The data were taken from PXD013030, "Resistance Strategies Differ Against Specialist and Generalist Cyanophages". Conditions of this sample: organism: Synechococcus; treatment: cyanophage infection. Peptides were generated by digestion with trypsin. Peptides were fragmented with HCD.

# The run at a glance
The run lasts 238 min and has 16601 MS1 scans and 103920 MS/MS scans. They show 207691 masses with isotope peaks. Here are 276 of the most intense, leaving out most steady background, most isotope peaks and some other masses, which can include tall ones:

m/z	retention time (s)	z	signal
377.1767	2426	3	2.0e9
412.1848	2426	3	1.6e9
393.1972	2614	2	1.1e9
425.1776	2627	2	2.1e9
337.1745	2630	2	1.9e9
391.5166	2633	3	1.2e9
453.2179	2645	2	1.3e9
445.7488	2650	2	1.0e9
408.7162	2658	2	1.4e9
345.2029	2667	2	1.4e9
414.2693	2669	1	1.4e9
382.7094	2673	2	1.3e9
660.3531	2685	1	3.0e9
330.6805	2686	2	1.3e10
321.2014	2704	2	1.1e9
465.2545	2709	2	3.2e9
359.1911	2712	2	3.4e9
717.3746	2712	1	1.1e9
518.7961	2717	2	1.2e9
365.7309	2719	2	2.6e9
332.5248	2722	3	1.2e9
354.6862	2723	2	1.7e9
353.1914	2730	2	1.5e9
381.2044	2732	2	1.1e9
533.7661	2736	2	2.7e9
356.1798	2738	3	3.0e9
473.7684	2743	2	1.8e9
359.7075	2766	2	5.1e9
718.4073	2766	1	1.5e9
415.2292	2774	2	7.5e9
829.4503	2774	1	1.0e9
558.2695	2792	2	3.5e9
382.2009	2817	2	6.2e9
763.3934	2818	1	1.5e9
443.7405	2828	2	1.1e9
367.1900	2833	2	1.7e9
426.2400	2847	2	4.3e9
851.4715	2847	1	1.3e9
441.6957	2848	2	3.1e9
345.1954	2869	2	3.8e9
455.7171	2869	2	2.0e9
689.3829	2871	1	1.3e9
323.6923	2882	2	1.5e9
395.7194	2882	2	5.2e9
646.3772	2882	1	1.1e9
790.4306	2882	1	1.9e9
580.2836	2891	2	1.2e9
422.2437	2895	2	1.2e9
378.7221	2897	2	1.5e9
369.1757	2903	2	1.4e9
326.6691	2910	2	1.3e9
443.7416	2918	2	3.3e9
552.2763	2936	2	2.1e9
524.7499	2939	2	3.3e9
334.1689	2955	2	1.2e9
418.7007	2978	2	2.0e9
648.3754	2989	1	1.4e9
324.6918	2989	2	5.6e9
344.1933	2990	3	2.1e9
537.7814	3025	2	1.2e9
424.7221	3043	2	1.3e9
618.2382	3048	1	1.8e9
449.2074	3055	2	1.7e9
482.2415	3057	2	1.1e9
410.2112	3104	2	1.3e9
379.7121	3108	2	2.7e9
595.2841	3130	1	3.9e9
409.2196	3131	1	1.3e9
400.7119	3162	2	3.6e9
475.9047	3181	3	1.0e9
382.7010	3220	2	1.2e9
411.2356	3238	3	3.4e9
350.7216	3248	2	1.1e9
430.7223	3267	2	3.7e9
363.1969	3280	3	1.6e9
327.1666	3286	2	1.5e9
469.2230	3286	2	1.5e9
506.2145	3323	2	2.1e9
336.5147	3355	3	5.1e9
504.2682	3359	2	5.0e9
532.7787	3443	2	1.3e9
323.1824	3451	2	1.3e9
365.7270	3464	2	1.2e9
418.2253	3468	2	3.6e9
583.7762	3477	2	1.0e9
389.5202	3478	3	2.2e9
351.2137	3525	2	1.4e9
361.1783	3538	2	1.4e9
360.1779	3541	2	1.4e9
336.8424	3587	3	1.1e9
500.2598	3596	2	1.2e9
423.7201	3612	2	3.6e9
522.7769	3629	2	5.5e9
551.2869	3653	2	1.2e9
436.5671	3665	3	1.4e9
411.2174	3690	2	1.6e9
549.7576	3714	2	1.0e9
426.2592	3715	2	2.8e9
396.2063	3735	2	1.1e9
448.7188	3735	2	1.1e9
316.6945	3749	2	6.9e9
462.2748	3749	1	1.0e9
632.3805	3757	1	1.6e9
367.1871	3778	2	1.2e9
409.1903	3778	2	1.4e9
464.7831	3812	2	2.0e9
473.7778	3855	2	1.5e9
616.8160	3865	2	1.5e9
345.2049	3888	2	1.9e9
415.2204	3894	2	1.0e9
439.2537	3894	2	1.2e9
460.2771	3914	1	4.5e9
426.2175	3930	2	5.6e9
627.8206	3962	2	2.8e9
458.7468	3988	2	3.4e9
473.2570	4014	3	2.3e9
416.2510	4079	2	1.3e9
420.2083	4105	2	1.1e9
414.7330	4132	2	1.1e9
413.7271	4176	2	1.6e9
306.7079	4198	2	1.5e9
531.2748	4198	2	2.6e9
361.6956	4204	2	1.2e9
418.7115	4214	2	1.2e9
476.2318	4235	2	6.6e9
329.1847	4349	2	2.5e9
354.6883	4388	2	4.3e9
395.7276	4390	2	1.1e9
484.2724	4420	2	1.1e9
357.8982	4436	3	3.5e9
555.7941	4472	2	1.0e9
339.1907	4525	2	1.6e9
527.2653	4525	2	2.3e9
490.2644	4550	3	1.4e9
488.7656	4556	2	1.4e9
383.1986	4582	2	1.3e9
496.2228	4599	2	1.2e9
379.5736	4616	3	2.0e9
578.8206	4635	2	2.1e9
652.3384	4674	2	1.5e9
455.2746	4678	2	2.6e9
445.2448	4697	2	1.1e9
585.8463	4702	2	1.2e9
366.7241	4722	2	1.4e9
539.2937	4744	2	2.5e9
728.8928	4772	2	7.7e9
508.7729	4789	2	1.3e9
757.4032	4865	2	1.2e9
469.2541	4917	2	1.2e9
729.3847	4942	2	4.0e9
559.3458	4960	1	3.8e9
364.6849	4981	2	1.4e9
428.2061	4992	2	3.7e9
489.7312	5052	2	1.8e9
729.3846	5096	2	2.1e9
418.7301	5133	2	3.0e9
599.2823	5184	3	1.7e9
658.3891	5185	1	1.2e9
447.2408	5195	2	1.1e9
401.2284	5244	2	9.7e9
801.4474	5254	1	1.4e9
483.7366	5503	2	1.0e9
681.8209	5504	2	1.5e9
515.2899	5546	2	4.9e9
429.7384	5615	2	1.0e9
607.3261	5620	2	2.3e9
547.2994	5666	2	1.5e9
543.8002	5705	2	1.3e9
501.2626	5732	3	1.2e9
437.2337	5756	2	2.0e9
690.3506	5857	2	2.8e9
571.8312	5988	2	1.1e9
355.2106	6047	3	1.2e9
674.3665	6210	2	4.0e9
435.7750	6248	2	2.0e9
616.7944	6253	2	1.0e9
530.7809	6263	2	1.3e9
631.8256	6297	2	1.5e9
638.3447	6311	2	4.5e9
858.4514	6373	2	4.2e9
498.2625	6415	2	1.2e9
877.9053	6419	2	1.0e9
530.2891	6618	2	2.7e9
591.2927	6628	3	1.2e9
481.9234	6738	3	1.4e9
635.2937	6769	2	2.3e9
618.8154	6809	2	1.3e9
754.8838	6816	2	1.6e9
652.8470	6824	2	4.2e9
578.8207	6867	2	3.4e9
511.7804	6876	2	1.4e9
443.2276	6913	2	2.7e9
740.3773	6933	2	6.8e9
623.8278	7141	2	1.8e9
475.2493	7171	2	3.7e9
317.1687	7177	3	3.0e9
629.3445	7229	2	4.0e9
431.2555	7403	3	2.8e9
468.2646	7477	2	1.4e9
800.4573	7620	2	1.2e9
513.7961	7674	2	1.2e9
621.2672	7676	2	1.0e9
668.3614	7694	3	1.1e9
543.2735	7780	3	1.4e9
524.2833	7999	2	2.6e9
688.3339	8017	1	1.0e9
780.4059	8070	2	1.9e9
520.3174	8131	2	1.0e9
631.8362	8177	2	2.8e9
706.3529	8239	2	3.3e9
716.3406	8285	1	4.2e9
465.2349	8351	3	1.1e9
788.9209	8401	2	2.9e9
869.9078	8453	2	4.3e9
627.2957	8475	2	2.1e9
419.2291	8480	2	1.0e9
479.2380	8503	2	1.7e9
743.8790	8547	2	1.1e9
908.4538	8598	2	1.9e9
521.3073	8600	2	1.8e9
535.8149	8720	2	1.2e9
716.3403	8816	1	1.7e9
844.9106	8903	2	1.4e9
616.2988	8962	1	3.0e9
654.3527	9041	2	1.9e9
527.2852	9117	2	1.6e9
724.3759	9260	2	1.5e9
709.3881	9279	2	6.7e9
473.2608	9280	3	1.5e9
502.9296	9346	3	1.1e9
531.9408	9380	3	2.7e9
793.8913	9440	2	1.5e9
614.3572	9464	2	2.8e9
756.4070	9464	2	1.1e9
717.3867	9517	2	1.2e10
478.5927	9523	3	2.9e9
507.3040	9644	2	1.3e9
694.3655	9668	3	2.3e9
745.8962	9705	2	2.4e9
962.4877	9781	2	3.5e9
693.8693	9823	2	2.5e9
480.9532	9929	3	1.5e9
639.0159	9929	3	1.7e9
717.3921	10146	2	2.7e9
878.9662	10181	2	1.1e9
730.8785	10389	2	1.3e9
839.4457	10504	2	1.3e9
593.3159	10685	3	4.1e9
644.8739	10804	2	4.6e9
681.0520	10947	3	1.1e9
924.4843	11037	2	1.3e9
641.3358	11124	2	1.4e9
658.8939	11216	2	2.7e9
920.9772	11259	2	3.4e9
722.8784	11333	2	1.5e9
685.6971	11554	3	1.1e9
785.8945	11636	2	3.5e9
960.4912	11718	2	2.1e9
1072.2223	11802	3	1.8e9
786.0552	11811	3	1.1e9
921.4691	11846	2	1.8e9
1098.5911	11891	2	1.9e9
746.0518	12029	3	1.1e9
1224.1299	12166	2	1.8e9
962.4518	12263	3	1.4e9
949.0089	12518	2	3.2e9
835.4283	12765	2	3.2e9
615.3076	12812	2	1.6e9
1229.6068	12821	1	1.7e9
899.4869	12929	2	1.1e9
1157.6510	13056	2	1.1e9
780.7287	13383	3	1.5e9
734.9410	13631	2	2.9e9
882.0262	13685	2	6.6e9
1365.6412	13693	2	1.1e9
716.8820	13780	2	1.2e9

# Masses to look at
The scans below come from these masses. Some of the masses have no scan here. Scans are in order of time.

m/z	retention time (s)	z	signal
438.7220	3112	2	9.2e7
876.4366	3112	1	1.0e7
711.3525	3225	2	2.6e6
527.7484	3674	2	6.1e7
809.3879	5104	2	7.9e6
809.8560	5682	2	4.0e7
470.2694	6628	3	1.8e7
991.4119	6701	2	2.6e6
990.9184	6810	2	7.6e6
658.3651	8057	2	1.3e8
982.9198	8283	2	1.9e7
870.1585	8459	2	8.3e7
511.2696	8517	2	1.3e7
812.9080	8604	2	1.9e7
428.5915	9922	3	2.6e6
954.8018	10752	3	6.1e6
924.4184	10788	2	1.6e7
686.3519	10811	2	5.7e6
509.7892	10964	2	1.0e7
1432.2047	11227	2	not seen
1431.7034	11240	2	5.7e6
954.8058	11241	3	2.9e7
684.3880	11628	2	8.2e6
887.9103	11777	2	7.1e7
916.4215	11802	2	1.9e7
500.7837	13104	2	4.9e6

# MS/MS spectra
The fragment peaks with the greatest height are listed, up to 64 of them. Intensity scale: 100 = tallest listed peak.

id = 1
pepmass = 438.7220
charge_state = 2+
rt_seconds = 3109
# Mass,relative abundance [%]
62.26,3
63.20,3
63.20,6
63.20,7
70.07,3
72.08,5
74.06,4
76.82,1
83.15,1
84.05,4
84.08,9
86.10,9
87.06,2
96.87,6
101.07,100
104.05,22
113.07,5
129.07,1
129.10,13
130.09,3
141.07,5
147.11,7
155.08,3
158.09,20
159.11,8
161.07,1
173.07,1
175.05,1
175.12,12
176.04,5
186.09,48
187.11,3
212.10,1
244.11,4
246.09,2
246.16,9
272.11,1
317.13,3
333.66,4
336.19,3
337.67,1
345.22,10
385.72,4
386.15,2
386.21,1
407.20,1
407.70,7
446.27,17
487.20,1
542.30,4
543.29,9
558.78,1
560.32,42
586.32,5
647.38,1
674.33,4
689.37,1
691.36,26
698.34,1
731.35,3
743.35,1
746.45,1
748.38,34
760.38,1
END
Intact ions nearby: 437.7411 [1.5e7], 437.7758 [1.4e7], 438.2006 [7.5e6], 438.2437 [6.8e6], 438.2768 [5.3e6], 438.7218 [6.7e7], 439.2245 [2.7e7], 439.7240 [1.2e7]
Best candidate: [+57.0215]-AGMNTVAR
Match probability: 85%
Fragment ions:
72.08,Imm-V
74.06,Imm-T
87.06,Imm-N
101.07,a1+
104.05,Imm-M
129.07,b1+
158.09,a2+
175.12,y1+
186.09,b2+
246.09,int MN
246.16,y2+
317.13,b3+
337.67,y6-NH3++
345.22,y3+
446.27,y4+
542.30,y5-H2O+
543.29,y5-NH3+
560.32,y5+
674.33,y6-NH3+
691.36,y6+
731.35,y7-NH3+
748.38,y7+

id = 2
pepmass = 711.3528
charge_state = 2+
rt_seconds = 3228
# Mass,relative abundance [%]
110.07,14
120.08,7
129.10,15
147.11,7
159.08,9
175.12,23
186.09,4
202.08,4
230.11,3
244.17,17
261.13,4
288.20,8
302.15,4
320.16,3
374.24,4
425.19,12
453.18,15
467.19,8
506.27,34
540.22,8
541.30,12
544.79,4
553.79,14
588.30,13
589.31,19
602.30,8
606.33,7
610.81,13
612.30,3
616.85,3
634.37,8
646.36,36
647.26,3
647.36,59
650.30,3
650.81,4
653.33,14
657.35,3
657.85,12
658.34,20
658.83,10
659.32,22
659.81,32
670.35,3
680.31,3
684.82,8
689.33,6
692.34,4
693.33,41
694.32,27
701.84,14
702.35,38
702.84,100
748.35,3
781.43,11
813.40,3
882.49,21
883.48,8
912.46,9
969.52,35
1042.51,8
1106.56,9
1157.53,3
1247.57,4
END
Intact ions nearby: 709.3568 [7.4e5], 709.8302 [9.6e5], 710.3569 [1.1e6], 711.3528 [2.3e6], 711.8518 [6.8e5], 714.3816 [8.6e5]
Best candidate: NSNHSTFKPYAR
Match probability: 99%
Fragment ions:
110.07,Imm-H
120.08,Imm-F
175.12,y1+
202.08,b2+
425.19,a4+
453.18,b4+
506.27,y4+
540.22,b5+
544.79,y9-H2O++
553.79,y9++
602.30,y10-NH3++
610.81,y10++
634.37,y5+
702.35,prec-H2O++
702.84,prec-NH3++
781.43,y6+
882.49,y7+
969.52,y8+
1106.56,y9+
1247.57,b11+

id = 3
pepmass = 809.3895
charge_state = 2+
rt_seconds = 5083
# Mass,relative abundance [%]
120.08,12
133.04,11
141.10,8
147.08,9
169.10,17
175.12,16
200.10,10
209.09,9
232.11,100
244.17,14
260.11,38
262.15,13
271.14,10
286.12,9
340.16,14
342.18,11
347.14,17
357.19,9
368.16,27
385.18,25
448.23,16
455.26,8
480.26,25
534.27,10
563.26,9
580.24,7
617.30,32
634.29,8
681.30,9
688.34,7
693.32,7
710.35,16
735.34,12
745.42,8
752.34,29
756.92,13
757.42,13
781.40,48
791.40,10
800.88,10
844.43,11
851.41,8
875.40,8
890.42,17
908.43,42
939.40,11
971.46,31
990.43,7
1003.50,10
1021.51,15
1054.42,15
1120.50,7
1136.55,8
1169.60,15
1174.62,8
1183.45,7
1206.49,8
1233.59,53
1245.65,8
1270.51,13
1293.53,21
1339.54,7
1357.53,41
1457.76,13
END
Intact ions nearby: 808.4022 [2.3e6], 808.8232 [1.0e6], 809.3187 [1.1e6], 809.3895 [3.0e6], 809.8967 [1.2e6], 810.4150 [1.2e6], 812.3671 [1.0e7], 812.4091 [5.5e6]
Best candidate: VGGGNPDLGVAM[+15.9949]ASSNR
Match probability: 99%
Fragment ions:
175.12,y1+
271.14,b4+
286.12,int GGGN
357.19,a5+
368.16,b5-NH3+
385.18,b5+
534.27,y5+
580.24,b7-NH3+
617.30,y12++
681.30,y6+
688.34,y7-CH4SO+
693.32,b8-NH3+
710.35,b8+
752.34,y7+
844.43,y9-CH4SO+
851.41,y8+
890.42,y9-H2O+
908.43,y9+
1003.50,y10-H2O+
1021.51,y10+
1136.55,y11+
1233.59,y12+

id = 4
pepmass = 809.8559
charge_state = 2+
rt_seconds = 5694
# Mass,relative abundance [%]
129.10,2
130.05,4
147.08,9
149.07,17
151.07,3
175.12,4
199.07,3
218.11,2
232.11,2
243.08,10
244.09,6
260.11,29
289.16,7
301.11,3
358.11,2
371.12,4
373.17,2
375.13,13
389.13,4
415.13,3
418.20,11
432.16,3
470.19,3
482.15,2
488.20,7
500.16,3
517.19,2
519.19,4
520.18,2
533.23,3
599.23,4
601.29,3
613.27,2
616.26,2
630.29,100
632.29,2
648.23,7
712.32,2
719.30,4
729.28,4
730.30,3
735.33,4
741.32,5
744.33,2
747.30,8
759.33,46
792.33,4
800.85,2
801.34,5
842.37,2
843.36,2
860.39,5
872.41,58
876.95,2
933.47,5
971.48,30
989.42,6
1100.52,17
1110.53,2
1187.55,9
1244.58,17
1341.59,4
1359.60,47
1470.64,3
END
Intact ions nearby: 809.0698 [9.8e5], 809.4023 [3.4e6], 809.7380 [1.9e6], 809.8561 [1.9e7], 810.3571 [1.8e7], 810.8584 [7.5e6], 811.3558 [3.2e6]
Best candidate: MQDGSEVLEPDENR
Match probability: 99%
Fragment ions:
175.12,y1+
232.11,a2+
243.08,b2-NH3+
244.09,int QD
260.11,b2+
289.16,y2+
301.11,int QDG
358.11,b3-NH3+
373.17,int GSEV
375.13,b3+
389.13,int DGSE
415.13,b4-NH3+
418.20,y3+
432.16,b4+
519.19,b5+
533.23,y4+
630.29,y5+
648.23,b6+
719.30,a7+
729.28,b7-H2O+
735.33,y13-H2O++
741.32,y6-H2O+
744.33,y13++
747.30,b7+
759.33,y6+
800.85,prec-H2O++
801.34,prec-NH3++
842.37,b8-H2O+
843.36,b8-NH3+
860.39,b8+
872.41,y7+
971.48,y8+
989.42,b9+
1100.52,y9+
1187.55,y10+
1244.58,y11+
1341.59,y12-H2O+
1359.60,y12+
1470.64,y13-NH3+

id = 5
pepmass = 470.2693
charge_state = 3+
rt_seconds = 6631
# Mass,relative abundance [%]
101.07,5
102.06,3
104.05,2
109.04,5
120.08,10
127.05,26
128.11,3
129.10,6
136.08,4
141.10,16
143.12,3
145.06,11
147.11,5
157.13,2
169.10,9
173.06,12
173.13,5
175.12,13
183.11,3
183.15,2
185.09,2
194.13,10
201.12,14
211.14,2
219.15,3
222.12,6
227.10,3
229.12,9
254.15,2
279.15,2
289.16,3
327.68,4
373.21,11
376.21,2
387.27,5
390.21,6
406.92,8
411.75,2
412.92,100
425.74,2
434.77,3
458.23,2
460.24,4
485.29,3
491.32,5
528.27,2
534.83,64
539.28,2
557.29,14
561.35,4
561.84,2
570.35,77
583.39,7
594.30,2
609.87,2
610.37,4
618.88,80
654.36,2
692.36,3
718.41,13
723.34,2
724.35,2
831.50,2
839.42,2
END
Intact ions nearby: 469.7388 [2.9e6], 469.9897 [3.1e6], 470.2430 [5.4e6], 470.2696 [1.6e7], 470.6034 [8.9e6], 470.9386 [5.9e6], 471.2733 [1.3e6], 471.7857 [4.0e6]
Best candidate: GDPASLREPVLVR
Match probability: 99%
Fragment ions:
102.06,Imm-E
141.10,int PA-CO
145.06,a2+
169.10,int PA
173.06,b2+
173.13,int SL-CO
175.12,y1+
183.11,int SL-H2O
201.12,int SL
227.10,int EP
387.27,y3+
412.92,y11+++
434.77,y7++
491.32,y8++
534.83,y9++
561.35,y10-H2O++
570.35,y10++
583.39,y5+
609.87,y11-H2O++
610.37,y11-NH3++
618.88,y11++
654.36,int PASLRE

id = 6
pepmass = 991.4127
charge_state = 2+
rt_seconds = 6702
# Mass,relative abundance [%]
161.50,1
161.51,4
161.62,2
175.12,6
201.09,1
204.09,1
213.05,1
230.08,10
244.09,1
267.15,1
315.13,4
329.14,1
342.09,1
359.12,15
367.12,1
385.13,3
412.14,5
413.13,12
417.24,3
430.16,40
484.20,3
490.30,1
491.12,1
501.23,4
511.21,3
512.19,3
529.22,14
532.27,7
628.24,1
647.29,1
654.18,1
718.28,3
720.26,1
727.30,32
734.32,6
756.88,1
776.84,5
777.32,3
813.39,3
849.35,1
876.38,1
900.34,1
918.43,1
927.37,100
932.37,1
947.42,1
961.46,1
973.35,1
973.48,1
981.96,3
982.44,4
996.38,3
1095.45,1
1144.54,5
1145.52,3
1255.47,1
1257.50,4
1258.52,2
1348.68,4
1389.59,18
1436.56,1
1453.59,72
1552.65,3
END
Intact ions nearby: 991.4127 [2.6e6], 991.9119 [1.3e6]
Best candidate: DNEAVPTC[+57.0215]VM[+15.9949]DSN[+0.9840]DLER
Match probability: 99%
Fragment ions:
175.12,y1+
201.09,int EA
213.05,b2-NH3+
230.08,b2+
244.09,int NE
315.13,int NEA
342.09,b3-NH3+
359.12,b3+
412.14,b4-H2O+
413.13,b4-NH3+
417.24,y3+
430.16,b4+
501.23,a5+
511.21,b5-H2O+
512.19,b5-NH3+
529.22,b5+
532.27,y4+
628.24,y10++
647.29,y5+
718.28,y12-H2O++
727.30,y12++
734.32,y6+
776.84,y13++
849.35,y7+
996.38,y8+
1095.45,y9+
1389.59,y12-CH4SO+
1436.56,y12-NH3+
1453.59,y12+
1552.65,y13+

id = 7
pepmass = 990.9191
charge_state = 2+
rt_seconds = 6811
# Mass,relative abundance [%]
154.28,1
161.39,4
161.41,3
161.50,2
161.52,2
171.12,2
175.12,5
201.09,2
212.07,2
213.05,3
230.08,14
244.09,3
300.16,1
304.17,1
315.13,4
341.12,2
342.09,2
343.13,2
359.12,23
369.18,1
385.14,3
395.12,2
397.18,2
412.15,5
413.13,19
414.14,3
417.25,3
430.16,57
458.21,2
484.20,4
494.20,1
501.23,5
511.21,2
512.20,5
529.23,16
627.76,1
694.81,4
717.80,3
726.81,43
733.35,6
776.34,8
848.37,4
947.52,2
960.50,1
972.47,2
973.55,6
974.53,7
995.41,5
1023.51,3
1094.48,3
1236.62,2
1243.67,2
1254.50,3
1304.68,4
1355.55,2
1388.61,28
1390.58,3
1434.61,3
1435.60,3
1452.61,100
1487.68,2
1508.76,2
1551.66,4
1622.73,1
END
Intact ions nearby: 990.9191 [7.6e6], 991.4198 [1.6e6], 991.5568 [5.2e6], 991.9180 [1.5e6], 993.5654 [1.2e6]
Compared with scan 6, this peptide measures about 0.99 Da lighter. Shared peaks include scan 6's b2+, b3+, b4+, b5+, y1+ and y3+. Shifted by that mass: that scan's y6+ to 733.35, y7+ to 848.37, y8+ to 995.41, y9+ to 1094.48, y12+ to 1452.61.
Best candidate: DNEAVPTC[+57.0215]VM[+15.9949]DSNDLER
Match probability: 99%
Fragment ions:
175.12,y1+
212.07,b2-H2O+
213.05,b2-NH3+
230.08,b2+
244.09,int NE
304.17,y2+
315.13,int NEA
341.12,b3-H2O+
342.09,b3-NH3+
359.12,b3+
412.15,b4-H2O+
413.13,b4-NH3+
417.25,y3+
430.16,b4+
458.21,int VPTC[+57.0215]
501.23,a5+
511.21,b5-H2O+
512.20,b5-NH3+
529.23,b5+
627.76,y10++
694.81,y12-CH4SO++
717.80,y12-H2O++
726.81,y12++
733.35,y6+
776.34,y13++
848.37,y7+
995.41,y8+
1094.48,y9+
1254.50,y10+
1355.55,y11+
1388.61,y12-CH4SO+
1434.61,y12-H2O+
1435.60,y12-NH3+
1452.61,y12+
1487.68,y13-CH4SO+
1551.66,y13+
1622.73,y14+

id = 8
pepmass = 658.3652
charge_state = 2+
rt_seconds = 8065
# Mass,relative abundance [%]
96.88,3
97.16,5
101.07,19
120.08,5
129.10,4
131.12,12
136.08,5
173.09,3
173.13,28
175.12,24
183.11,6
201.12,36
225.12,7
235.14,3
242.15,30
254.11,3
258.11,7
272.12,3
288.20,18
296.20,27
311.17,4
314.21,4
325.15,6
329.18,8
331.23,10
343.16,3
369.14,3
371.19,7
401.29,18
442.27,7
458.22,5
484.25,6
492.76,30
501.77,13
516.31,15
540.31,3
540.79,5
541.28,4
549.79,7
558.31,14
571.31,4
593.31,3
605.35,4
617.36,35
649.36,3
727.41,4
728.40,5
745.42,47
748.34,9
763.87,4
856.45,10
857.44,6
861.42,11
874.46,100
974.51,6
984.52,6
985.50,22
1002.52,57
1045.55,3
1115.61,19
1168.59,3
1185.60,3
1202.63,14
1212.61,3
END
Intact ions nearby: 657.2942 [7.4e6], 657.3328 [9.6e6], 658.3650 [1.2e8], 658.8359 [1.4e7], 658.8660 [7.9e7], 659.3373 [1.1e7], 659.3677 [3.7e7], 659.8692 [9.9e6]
Best candidate: LSLQEQTDIIR
Match probability: 99%
Fragment ions:
101.07,Imm-Q
173.13,a2+
175.12,y1+
183.11,b2-H2O+
201.12,b2+
242.15,int LQ
258.11,int QE
288.20,y2+
296.20,b3-H2O+
311.17,int SLQ-H2O
314.21,b3+
329.18,int SLQ
371.19,int LQE
401.29,y3+
442.27,b4+
458.22,int SLQE
492.76,y8-H2O++
501.77,y8++
516.31,y4+
549.79,y9-NH3++
558.31,y9++
571.31,b5+
593.31,y10-NH3++
617.36,y5+
649.36,prec-H2O++
727.41,y6-H2O+
728.40,y6-NH3+
745.42,y6+
856.45,y7-H2O+
857.44,y7-NH3+
874.46,y7+
984.52,y8-H2O+
985.50,y8-NH3+
1002.52,y8+
1115.61,y9+
1185.60,y10-NH3+
1202.63,y10+

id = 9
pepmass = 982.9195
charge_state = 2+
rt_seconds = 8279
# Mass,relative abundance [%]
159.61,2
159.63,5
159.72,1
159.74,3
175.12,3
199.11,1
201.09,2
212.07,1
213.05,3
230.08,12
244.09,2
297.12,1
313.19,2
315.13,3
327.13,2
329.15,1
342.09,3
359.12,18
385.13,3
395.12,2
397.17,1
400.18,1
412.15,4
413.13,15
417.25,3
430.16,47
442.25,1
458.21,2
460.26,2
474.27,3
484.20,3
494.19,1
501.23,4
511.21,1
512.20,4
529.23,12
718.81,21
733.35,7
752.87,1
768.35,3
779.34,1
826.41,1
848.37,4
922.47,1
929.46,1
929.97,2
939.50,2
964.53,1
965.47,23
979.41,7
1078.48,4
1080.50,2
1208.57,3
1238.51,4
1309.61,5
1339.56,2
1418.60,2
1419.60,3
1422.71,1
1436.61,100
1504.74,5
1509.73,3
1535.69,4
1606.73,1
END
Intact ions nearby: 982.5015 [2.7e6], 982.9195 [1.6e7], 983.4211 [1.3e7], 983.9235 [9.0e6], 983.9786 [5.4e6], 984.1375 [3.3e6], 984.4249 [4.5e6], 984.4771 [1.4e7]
Compared with scan 7, this peptide measures about 16.00 Da lighter. The peaks in common include scan 7's b2+, b3+, b4+, b5+, y1+, y3+, y6+ and y7+. Shifted by that mass: that scan's y8+ to 979.41, y9+ to 1078.48, y10+ to 1238.51, y11+ to 1339.56, y12+ to 1436.61.
Best candidate: DNEAVPTC[+57.0215]VMDSNDLER
Match probability: 99%
Fragment ions:
175.12,y1+
199.11,int PT
201.09,int EA
212.07,b2-H2O+
213.05,b2-NH3+
230.08,b2+
244.09,int NE
297.12,int NEA-H2O
315.13,int NEA
342.09,b3-NH3+
359.12,b3+
412.15,b4-H2O+
413.13,b4-NH3+
417.25,y3+
430.16,b4+
458.21,int VPTC[+57.0215]
501.23,a5+
511.21,b5-H2O+
512.20,b5-NH3+
529.23,b5+
718.81,y12++
733.35,y6+
768.35,y13++
848.37,y7+
979.41,y8+
1078.48,y9+
1238.51,y10+
1339.56,y11+
1418.60,y12-H2O+
1419.60,y12-NH3+
1436.61,y12+
1535.69,y13+
1606.73,y14+

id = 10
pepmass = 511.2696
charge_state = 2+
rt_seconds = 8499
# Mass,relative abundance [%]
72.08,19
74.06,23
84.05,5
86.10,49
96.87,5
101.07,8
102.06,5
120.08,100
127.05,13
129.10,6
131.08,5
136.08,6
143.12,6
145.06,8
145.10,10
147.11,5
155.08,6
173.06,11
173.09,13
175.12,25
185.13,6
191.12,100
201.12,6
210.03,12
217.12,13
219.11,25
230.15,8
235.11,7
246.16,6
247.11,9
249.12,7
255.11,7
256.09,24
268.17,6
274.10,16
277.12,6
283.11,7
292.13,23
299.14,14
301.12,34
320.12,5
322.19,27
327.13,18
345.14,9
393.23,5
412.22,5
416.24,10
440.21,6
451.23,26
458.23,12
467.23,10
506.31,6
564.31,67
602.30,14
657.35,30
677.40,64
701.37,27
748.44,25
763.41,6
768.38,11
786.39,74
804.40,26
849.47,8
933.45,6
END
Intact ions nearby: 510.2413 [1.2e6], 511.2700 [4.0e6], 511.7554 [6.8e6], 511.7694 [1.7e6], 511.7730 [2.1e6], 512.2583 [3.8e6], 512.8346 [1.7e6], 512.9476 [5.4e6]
Best candidate: GDTALLEFR
Match probability: 99%
Fragment ions:
74.06,Imm-T
84.05,Imm-E-H2O
86.10,Imm-L/I
102.06,Imm-E
120.08,Imm-F
145.06,a2+
145.10,int TA-CO
155.08,int TA-H2O
173.06,b2+
173.09,int TA
175.12,y1+
185.13,int AL
249.12,int EF-CO
256.09,b3-H2O+
274.10,b3+
277.12,int EF
322.19,y2+
327.13,b4-H2O+
345.14,b4+
416.24,y7-H2O++
440.21,b5-H2O+
451.23,y3+
458.23,b5+
564.31,y4+
677.40,y5+
748.44,y6+

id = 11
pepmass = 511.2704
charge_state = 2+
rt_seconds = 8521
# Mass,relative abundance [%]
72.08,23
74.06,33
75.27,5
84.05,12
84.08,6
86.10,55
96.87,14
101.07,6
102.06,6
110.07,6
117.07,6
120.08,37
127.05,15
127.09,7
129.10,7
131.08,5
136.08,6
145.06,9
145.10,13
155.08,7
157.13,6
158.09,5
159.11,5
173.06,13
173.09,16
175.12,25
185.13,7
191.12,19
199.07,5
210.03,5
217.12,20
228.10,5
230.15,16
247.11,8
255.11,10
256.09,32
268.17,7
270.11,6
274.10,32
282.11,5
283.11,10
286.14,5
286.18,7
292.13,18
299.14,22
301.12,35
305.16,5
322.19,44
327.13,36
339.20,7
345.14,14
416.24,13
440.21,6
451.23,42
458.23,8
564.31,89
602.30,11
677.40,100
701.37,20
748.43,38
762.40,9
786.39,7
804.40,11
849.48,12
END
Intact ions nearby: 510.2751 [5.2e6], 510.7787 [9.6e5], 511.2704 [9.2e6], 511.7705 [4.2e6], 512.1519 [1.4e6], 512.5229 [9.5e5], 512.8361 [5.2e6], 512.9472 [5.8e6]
Same precursor as scan 10 and at about the same time. Recurring here: scan 10's b4+, b5+, y1+, y2+, y3+, y4+, y5+ and y6+.
Best candidate: GDTALLEFR
Match probability: 99%
Fragment ions:
74.06,Imm-T
84.05,Imm-E-H2O
86.10,Imm-L/I
102.06,Imm-E
120.08,Imm-F
145.06,a2+
145.10,int TA-CO
155.08,int TA-H2O
157.13,int AL-CO
158.09,y1-NH3+
173.06,b2+
173.09,int TA
175.12,y1+
185.13,int AL
256.09,b3-H2O+
268.17,int TAL-H2O
274.10,b3+
286.18,int TAL
305.16,y2-NH3+
322.19,y2+
327.13,b4-H2O+
339.20,y5++
345.14,b4+
416.24,y7-H2O++
440.21,b5-H2O+
451.23,y3+
458.23,b5+
564.31,y4+
677.40,y5+
748.43,y6+
849.48,y7+

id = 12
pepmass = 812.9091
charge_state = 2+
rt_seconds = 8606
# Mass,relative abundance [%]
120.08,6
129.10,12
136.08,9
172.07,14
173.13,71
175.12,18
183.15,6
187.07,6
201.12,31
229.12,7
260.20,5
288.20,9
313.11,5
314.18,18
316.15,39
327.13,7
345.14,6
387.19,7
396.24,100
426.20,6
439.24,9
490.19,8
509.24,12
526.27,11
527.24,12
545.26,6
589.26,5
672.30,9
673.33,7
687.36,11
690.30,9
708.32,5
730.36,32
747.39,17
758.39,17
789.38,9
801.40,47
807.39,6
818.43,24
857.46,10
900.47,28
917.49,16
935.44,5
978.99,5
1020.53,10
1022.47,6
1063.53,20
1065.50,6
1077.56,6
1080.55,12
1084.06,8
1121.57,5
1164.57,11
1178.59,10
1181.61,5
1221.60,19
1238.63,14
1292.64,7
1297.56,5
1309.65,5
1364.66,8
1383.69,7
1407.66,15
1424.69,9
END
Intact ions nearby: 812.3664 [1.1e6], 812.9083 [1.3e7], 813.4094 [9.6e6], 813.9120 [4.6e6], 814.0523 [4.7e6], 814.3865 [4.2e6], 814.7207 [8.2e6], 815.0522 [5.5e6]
Best candidate: none found

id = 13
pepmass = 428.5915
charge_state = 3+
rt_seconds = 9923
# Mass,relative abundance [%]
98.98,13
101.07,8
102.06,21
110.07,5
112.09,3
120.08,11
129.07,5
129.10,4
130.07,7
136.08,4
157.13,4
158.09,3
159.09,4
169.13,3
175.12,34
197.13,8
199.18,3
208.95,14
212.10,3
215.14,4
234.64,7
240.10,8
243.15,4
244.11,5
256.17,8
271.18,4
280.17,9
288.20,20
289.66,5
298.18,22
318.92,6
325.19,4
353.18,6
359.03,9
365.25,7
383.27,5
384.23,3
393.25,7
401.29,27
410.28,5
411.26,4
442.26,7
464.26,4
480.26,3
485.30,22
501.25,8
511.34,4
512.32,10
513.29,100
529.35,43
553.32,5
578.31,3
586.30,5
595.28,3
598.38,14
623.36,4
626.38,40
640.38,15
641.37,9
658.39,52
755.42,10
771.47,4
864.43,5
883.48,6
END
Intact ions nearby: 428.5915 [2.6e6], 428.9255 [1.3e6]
Best candidate: ARRELEQLLR
Match probability: 95%
Fragment ions:
101.07,Imm-Q
102.06,Imm-E
112.09,Imm-R-NH3
158.09,y1-NH3+
175.12,y1+
271.18,y2-NH3+
288.20,y2+
401.29,y3+
485.30,a4+
511.34,y4-H2O+
512.32,y4-NH3+
513.29,b4+
529.35,y4+
626.38,b5+
640.38,y5-H2O+
641.37,y5-NH3+
658.39,y5+
755.42,b6+
771.47,y6+
883.48,b7+

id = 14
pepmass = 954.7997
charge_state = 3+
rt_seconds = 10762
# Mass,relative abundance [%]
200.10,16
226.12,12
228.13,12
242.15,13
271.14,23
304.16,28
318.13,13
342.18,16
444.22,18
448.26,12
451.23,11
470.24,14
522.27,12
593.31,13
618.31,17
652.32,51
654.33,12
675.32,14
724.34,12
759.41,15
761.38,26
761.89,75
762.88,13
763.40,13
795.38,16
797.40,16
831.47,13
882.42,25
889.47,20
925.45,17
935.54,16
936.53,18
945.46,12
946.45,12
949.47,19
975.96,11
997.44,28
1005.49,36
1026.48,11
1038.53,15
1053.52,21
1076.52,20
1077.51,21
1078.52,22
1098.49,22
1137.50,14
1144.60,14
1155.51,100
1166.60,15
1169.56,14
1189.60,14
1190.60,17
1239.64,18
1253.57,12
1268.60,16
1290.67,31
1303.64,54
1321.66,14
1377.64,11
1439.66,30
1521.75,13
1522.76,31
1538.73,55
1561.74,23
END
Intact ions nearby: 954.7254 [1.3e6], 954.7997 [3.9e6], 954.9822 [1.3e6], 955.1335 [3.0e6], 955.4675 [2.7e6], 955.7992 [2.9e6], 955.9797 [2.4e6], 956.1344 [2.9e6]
Best candidate: AQAAQAQQQLQSAVGNIGTN[+0.9840]SAMAAFER
Match probability: 99%
Fragment ions:
200.10,b2+
226.12,y3++
228.13,int AVG
271.14,b3+
304.16,y2+
342.18,b4+
451.23,y3+
470.24,b5+
522.27,y4+
593.31,y5+
724.34,y6+
795.38,y7+
797.40,b8+
882.42,y8+
925.45,b9+
997.44,y9+
1038.53,b10+
1098.49,y10+
1137.50,y11-H2O+
1155.51,y11+
1166.60,b11+
1268.60,y12+
1439.66,y14+
1538.73,y15+

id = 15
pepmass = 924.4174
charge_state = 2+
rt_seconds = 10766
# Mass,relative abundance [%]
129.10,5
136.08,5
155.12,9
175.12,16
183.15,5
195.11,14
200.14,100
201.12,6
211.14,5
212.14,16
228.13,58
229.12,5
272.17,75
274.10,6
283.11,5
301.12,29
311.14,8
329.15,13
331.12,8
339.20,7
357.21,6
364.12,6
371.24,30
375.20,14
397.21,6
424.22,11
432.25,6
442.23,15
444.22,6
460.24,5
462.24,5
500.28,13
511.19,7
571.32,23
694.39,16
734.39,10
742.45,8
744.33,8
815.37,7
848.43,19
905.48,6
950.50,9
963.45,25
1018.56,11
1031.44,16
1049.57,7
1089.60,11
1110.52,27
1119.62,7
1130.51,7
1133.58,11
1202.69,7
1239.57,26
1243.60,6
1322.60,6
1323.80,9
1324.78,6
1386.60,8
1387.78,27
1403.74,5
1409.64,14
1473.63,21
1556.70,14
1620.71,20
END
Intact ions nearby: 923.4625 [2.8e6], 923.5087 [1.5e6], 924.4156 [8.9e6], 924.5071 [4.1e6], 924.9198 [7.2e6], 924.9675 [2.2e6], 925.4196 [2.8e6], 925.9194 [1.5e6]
Best candidate: [+57.0215]-GIFSM[+15.9949]EFDNYAEVPR
Match probability: 70%
Fragment ions:
136.08,Imm-Y
175.12,y1+
200.14,a2+
201.12,int EV-CO
228.13,b2+
229.12,int EV
272.17,y2+
364.12,int SM[+15.9949]E
371.24,y3+
375.20,b3+
397.21,int AEVP
444.22,b4-H2O+
462.24,b4+
500.28,y4+
511.19,int FSM[+15.9949]E
571.32,y5+
734.39,y6+
848.43,y7+
963.45,y8+
1110.52,y9+
1239.57,y10+
1322.60,y11-CH4SO+
1386.60,y11+
1409.64,y12-CH4SO+
1473.63,y12+
1556.70,y13-CH4SO+
1620.71,y13+

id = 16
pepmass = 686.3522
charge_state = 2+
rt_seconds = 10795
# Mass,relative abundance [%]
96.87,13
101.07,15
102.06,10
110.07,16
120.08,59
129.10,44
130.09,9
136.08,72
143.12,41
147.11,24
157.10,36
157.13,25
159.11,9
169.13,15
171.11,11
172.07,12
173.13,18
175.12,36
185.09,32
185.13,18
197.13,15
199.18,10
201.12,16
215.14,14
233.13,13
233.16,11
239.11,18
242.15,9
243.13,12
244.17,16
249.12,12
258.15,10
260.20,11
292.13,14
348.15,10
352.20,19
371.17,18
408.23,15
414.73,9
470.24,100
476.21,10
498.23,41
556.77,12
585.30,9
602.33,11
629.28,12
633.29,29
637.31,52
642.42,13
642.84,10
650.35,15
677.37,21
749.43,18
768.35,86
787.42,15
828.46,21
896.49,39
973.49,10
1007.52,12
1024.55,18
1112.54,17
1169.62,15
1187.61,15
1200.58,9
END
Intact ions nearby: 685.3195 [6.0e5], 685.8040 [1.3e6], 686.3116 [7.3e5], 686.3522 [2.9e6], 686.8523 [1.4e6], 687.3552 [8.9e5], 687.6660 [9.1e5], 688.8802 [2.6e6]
Best candidate: SPYQFVELNFK
Match probability: 99%
Fragment ions:
101.07,Imm-Q
102.06,Imm-E
120.08,Imm-F
129.10,y1-H2O+
130.09,y1-NH3+
136.08,Imm-Y
147.11,y1+
157.10,a2+
185.09,b2+
348.15,b3+
408.23,y3+
476.21,b4+
585.30,y9-H2O++
642.84,y10++
650.35,y5+
749.43,y6+
896.49,y7+
1007.52,y8-NH3+
1024.55,y8+
1169.62,y9-H2O+
1187.61,y9+

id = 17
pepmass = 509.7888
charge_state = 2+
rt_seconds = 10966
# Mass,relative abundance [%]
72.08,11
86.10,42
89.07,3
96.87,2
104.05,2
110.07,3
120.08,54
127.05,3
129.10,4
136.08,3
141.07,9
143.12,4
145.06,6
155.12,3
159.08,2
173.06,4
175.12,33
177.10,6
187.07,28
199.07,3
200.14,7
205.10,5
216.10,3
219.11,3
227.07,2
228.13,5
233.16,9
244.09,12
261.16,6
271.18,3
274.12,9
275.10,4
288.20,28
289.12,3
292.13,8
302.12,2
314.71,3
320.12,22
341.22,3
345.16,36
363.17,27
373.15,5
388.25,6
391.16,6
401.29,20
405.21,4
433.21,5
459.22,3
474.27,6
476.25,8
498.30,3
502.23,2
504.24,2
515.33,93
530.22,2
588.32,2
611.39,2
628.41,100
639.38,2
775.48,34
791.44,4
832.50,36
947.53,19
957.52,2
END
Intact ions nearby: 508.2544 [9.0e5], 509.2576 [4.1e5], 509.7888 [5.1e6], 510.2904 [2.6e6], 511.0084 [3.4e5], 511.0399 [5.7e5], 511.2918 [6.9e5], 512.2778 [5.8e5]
Best candidate: AN[+0.9840]GFLNILR
Match probability: 99%
Fragment ions:
86.10,Imm-L/I
120.08,Imm-F
145.06,int N[+0.9840]G-CO
159.08,a2+
173.06,int N[+0.9840]G
175.12,y1+
177.10,int GF-CO
187.07,b2+
200.14,int LN-CO
205.10,int GF
216.10,a3+
227.07,b3-NH3+
228.13,int LN
233.16,int FL-CO
244.09,b3+
261.16,int FL
271.18,y2-NH3+
288.20,y2+
314.71,y5++
320.12,int N[+0.9840]GF
341.22,int LNI
363.17,a4+
373.15,b4-H2O+
388.25,y6++
391.16,b4+
401.29,y3+
433.21,int N[+0.9840]GFL
474.27,y8++
476.25,a5+
498.30,y4-NH3+
504.24,b5+
515.33,y4+
611.39,y5-NH3+
628.41,y5+
775.48,y6+
832.50,y7+
947.53,y8+

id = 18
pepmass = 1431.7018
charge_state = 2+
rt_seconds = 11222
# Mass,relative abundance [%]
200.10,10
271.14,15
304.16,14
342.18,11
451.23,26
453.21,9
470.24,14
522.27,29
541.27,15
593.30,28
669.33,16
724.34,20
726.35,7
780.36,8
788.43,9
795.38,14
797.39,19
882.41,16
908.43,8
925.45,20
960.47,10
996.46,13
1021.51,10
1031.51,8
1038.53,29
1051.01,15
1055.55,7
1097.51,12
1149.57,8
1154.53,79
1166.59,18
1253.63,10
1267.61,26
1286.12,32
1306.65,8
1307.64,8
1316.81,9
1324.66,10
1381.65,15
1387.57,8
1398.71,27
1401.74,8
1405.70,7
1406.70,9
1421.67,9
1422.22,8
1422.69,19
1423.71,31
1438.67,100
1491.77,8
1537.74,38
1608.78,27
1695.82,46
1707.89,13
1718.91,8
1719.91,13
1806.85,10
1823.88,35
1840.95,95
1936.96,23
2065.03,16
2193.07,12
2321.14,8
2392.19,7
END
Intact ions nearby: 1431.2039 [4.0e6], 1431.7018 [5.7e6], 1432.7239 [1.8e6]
Best candidate: AQAAQAQQQLQSAVGNIGTNSAMAAFER with an M+1 precursor
Match probability: 99%
Fragment ions:
200.10,b2+
271.14,b3+
304.16,y2+
342.18,b4+
451.23,y3+
453.21,b5-NH3+
470.24,b5+
522.27,y4+
541.27,b6+
593.30,y5+
669.33,b7+
724.34,y6+
780.36,b8-NH3+
795.38,y7+
797.39,b8+
882.41,y8+
908.43,b9-NH3+
925.45,b9+
960.47,y19-NH3++
996.46,y9+
1021.51,b10-NH3+
1038.53,b10+
1097.51,y10+
1149.57,b11-NH3+
1154.53,y11+
1166.59,b11+
1253.63,b12+
1267.61,y12+
1306.65,b13-H2O+
1307.64,b13-NH3+
1324.66,b13+
1381.65,y13+
1406.70,b14-NH3+
1422.69,prec-NH3++
1438.67,y14+
1537.74,y15+
1608.78,y16+
1695.82,y17+
1707.89,b17+
1806.85,y18-NH3+
1823.88,y18+
1936.96,y19+
2065.03,y20+
2193.07,y21+
2321.14,y22+

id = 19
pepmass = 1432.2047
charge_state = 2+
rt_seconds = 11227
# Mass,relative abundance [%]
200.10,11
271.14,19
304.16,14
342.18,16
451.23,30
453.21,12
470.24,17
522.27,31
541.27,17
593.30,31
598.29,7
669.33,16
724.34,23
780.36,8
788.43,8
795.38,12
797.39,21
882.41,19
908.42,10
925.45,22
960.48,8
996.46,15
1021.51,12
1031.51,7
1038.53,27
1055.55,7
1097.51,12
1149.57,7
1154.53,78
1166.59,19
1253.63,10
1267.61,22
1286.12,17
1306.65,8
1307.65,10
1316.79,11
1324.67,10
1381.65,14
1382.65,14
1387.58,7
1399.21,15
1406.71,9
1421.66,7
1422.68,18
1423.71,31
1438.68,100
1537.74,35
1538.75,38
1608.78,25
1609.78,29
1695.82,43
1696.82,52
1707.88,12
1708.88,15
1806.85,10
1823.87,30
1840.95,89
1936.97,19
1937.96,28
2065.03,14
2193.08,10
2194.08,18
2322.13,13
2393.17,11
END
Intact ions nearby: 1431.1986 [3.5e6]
Best candidate: AQAAQAQQQLQSAVGNIGTNSAMAAFER with an M+2 precursor
Match probability: 99%
Fragment ions:
200.10,b2+
271.14,b3+
304.16,y2+
342.18,b4+
451.23,y3+
453.21,b5-NH3+
470.24,b5+
522.27,y4+
541.27,b6+
593.30,y5+
669.33,b7+
724.34,y6+
780.36,b8-NH3+
795.38,y7+
797.39,b8+
882.41,y8+
908.42,b9-NH3+
925.45,b9+
960.48,y19-NH3++
996.46,y9+
1021.51,b10-NH3+
1038.53,b10+
1097.51,y10+
1149.57,b11-NH3+
1154.53,y11+
1166.59,b11+
1253.63,b12+
1267.61,y12+
1306.65,b13-H2O+
1307.65,b13-H2O+ iso1
1324.67,b13+
1381.65,y13+
1382.65,y13+ iso1
1406.71,b14-NH3+
1422.68,prec-NH3++
1438.68,y14+
1537.74,y15+
1538.75,y15+ iso1
1608.78,y16+
1609.78,y16+ iso1
1695.82,y17+
1696.82,y17+ iso1
1707.88,b17+
1708.88,b17+ iso1
1806.85,y18-NH3+
1823.87,y18+
1936.97,y19+
1937.96,y19+ iso1
2065.03,y20+
2193.08,y21+
2194.08,y21+ iso1
2322.13,b24-H2O+
2393.17,b25-H2O+

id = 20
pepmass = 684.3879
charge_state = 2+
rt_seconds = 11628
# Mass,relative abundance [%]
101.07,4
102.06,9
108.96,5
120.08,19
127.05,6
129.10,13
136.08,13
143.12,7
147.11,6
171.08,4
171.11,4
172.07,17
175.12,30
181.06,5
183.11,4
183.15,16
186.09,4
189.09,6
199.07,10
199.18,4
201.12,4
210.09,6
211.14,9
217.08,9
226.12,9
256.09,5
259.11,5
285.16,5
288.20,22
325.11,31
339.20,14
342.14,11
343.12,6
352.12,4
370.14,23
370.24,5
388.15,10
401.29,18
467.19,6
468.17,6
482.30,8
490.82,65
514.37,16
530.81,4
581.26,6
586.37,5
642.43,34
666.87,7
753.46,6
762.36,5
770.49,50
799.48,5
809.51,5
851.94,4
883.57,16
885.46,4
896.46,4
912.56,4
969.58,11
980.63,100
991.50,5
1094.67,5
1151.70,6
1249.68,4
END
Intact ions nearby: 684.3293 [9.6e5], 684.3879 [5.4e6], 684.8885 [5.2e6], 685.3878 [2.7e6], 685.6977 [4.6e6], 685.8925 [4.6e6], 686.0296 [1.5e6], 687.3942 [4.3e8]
Best candidate: ESGNPLQQLLLR
Match probability: 99%
Fragment ions:
101.07,Imm-Q
102.06,a1+
172.07,int GN
175.12,y1+
183.15,int PL-CO
189.09,a2+
199.07,b2-H2O+
211.14,int PL
217.08,b2+
256.09,b3-H2O+
259.11,int SGN
288.20,y2+
339.20,int PLQ
370.14,b4-H2O+
388.15,b4+
401.29,y3+
467.19,b5-H2O+
468.17,b5-NH3+
482.30,y8-NH3++
490.82,y8++
514.37,y4+
581.26,b6-NH3+
642.43,y5+
753.46,y6-NH3+
770.49,y6+
883.57,y7+
980.63,y8+
1094.67,y9+
1151.70,y10+

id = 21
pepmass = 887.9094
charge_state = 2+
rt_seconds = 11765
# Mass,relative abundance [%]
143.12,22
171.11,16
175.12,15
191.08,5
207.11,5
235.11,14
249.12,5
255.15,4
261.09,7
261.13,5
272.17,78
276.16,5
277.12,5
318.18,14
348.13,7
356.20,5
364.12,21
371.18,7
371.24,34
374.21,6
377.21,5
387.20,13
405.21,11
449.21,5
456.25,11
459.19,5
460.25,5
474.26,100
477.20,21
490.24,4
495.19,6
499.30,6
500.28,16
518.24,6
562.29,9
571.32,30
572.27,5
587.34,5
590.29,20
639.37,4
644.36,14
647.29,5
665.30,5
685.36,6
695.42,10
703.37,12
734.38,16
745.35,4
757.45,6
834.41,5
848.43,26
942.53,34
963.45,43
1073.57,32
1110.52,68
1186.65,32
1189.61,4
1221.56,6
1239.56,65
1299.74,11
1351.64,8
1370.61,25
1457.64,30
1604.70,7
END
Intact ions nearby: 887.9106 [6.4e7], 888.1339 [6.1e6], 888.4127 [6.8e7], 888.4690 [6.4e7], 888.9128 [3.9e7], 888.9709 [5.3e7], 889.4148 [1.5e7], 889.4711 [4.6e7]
Best candidate: GIFSMEFDNYAEVPR
Match probability: 99%
Fragment ions:
143.12,a2+
171.11,b2+
175.12,y1+
207.11,int FS-CO
235.11,int FS
249.12,int EF-CO
255.15,y2-NH3+
261.09,int ME
272.17,y2+
277.12,int EF
318.18,b3+
371.24,y3+
387.20,b4-H2O+
405.21,b4+
495.19,int FSME
500.28,y4+
518.24,b5-H2O+
571.32,y5+
647.29,b6-H2O+
665.30,b6+
734.38,y6+
848.43,y7+
963.45,y8+
1110.52,y9+
1221.56,y10-H2O+
1239.56,y10+
1370.61,y11+
1457.64,y12+
1604.70,y13+
Likely also present: SEM[+15.9949]LLLMGQLGIPTEK, 2+, precursor 888.47. Ions: y2+ 276.16, b3+ 364.12, y4+ 474.26, b4+ 477.20, y5+ 587.34, b5+ 590.29, y6+ 644.36, b6+ 703.37, y7+ 757.45, b7+ 834.41, y9+ 942.53, y10+ 1073.57, y11+ 1186.65, y12+ 1299.74

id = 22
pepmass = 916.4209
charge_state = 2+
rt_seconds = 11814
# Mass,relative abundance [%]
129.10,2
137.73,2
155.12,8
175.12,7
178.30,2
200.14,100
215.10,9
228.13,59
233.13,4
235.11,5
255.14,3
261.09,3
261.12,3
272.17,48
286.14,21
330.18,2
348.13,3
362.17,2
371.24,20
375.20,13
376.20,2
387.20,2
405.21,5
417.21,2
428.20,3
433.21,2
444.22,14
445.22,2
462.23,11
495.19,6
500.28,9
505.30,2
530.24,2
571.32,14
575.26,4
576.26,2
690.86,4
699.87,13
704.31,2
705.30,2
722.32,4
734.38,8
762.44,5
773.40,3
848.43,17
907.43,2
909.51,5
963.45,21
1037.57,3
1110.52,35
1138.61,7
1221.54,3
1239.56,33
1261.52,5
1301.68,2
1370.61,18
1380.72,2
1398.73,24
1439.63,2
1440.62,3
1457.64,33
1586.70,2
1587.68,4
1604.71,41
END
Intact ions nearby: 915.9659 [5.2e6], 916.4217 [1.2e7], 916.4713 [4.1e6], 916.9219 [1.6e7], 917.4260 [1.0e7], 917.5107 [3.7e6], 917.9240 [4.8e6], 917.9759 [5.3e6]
Against scan 21, this peptide measures about 57.02 Da heavier. Shared peaks include that scan's y6+, y7+, y8+, y9+, y10+, y11+, y12+ and y13+. Moved by the same mass: that scan's b2+ to 228.13, b3+ to 375.20, b4+ to 462.23, b6+ to 722.32.
Best candidate: [+57.0215]-GIFSMEFDNYAEVPR
Match probability: 70%
Fragment ions:
175.12,y1+
200.14,a2+
228.13,b2+
235.11,int FS
255.14,y2-NH3+
272.17,y2+
371.24,y3+
375.20,b3+
444.22,b4-H2O+
462.23,b4+
495.19,int FSME
500.28,y4+
571.32,y5+
575.26,b5-H2O+
704.31,b6-H2O+
722.32,b6+
734.38,y6+
848.43,y7+
963.45,y8+
1110.52,y9+
1239.56,y10+
1261.52,b10+
1370.61,y11+
1439.63,y12-H2O+
1440.62,y12-NH3+
1457.64,y12+
1586.70,y13-H2O+
1587.68,y13-NH3+
1604.71,y13+

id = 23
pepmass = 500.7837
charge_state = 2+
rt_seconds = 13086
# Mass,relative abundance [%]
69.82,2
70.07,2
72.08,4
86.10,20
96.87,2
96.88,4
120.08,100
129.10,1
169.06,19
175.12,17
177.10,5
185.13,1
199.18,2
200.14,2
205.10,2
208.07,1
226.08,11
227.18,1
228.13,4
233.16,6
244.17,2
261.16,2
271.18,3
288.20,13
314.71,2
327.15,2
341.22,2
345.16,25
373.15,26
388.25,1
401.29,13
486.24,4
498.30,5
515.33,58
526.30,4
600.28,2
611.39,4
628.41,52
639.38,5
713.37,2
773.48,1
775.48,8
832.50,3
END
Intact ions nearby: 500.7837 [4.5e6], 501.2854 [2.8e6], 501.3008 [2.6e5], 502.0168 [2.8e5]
Relative to scan 17, the neutral mass is about 18.01 Da lighter. Shared peaks include that scan's y2+, y3+, y4+, y5+, y5++, y6+, y6++ and y7+. Shifted by that mass: scan 17's b2+ to 169.06, b3+ to 226.08, b4+ to 373.15, b5+ to 486.24.
Best candidate: AN[-17.0265]GFLNILR
Match probability: 75%
Fragment ions:
86.10,Imm-L/I
120.08,Imm-F
169.06,b2+
175.12,y1+
177.10,int GF-CO
199.18,int IL-CO
200.14,int LN-CO
205.10,int GF
208.07,b3-H2O+
226.08,b3+
227.18,int IL
228.13,int LN
233.16,int FL-CO
261.16,int FL
271.18,y2-NH3+
288.20,y2+
314.71,y5++
341.22,int LNI
345.16,a4+
373.15,b4+
388.25,y6++
401.29,y3+
486.24,b5+
498.30,y4-NH3+
515.33,y4+
600.28,b6+
611.39,y5-NH3+
628.41,y5+
713.37,b7+
775.48,y6+
832.50,y7+

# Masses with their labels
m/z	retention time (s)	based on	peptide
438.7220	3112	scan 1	[+57.0215]-AGMNTVAR
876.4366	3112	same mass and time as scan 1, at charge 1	[+57.0215]-AGMNTVAR
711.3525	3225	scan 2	NSNHSTFKPYAR
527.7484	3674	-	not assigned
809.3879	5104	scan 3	VGGGNPDLGVAM[+15.9949]ASSNR
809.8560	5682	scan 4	MQDGSEVLEPDENR
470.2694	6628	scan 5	GDPASLREPVLVR
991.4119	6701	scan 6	DNEAVPTC[+57.0215]VM[+15.9949]DSN[+0.9840]DLER
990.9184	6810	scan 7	DNEAVPTC[+57.0215]VM[+15.9949]DSNDLER
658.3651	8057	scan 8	LSLQEQTDIIR
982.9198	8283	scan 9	DNEAVPTC[+57.0215]VMDSNDLER
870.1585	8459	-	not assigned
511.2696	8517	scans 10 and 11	GDTALLEFR
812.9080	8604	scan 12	not assigned
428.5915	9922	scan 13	ARRELEQLLR
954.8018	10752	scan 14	AQAAQAQQQLQSAVGNIGTN[+0.9840]SAMAAFER
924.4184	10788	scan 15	[+57.0215]-GIFSM[+15.9949]EFDNYAEVPR (uncertain)
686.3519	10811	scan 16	SPYQFVELNFK
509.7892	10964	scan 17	AN[+0.9840]GFLNILR
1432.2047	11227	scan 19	AQAAQAQQQLQSAVGNIGTNSAMAAFER with an M+2 precursor
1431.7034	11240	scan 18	AQAAQAQQQLQSAVGNIGTNSAMAAFER with an M+1 precursor
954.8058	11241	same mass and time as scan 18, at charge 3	AQAAQAQQQLQSAVGNIGTNSAMAAFER with an M+1 precursor
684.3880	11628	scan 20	ESGNPLQQLLLR
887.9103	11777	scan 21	GIFSMEFDNYAEVPR
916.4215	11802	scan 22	[+57.0215]-GIFSMEFDNYAEVPR (uncertain)
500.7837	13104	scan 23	AN[-17.0265]GFLNILR (uncertain)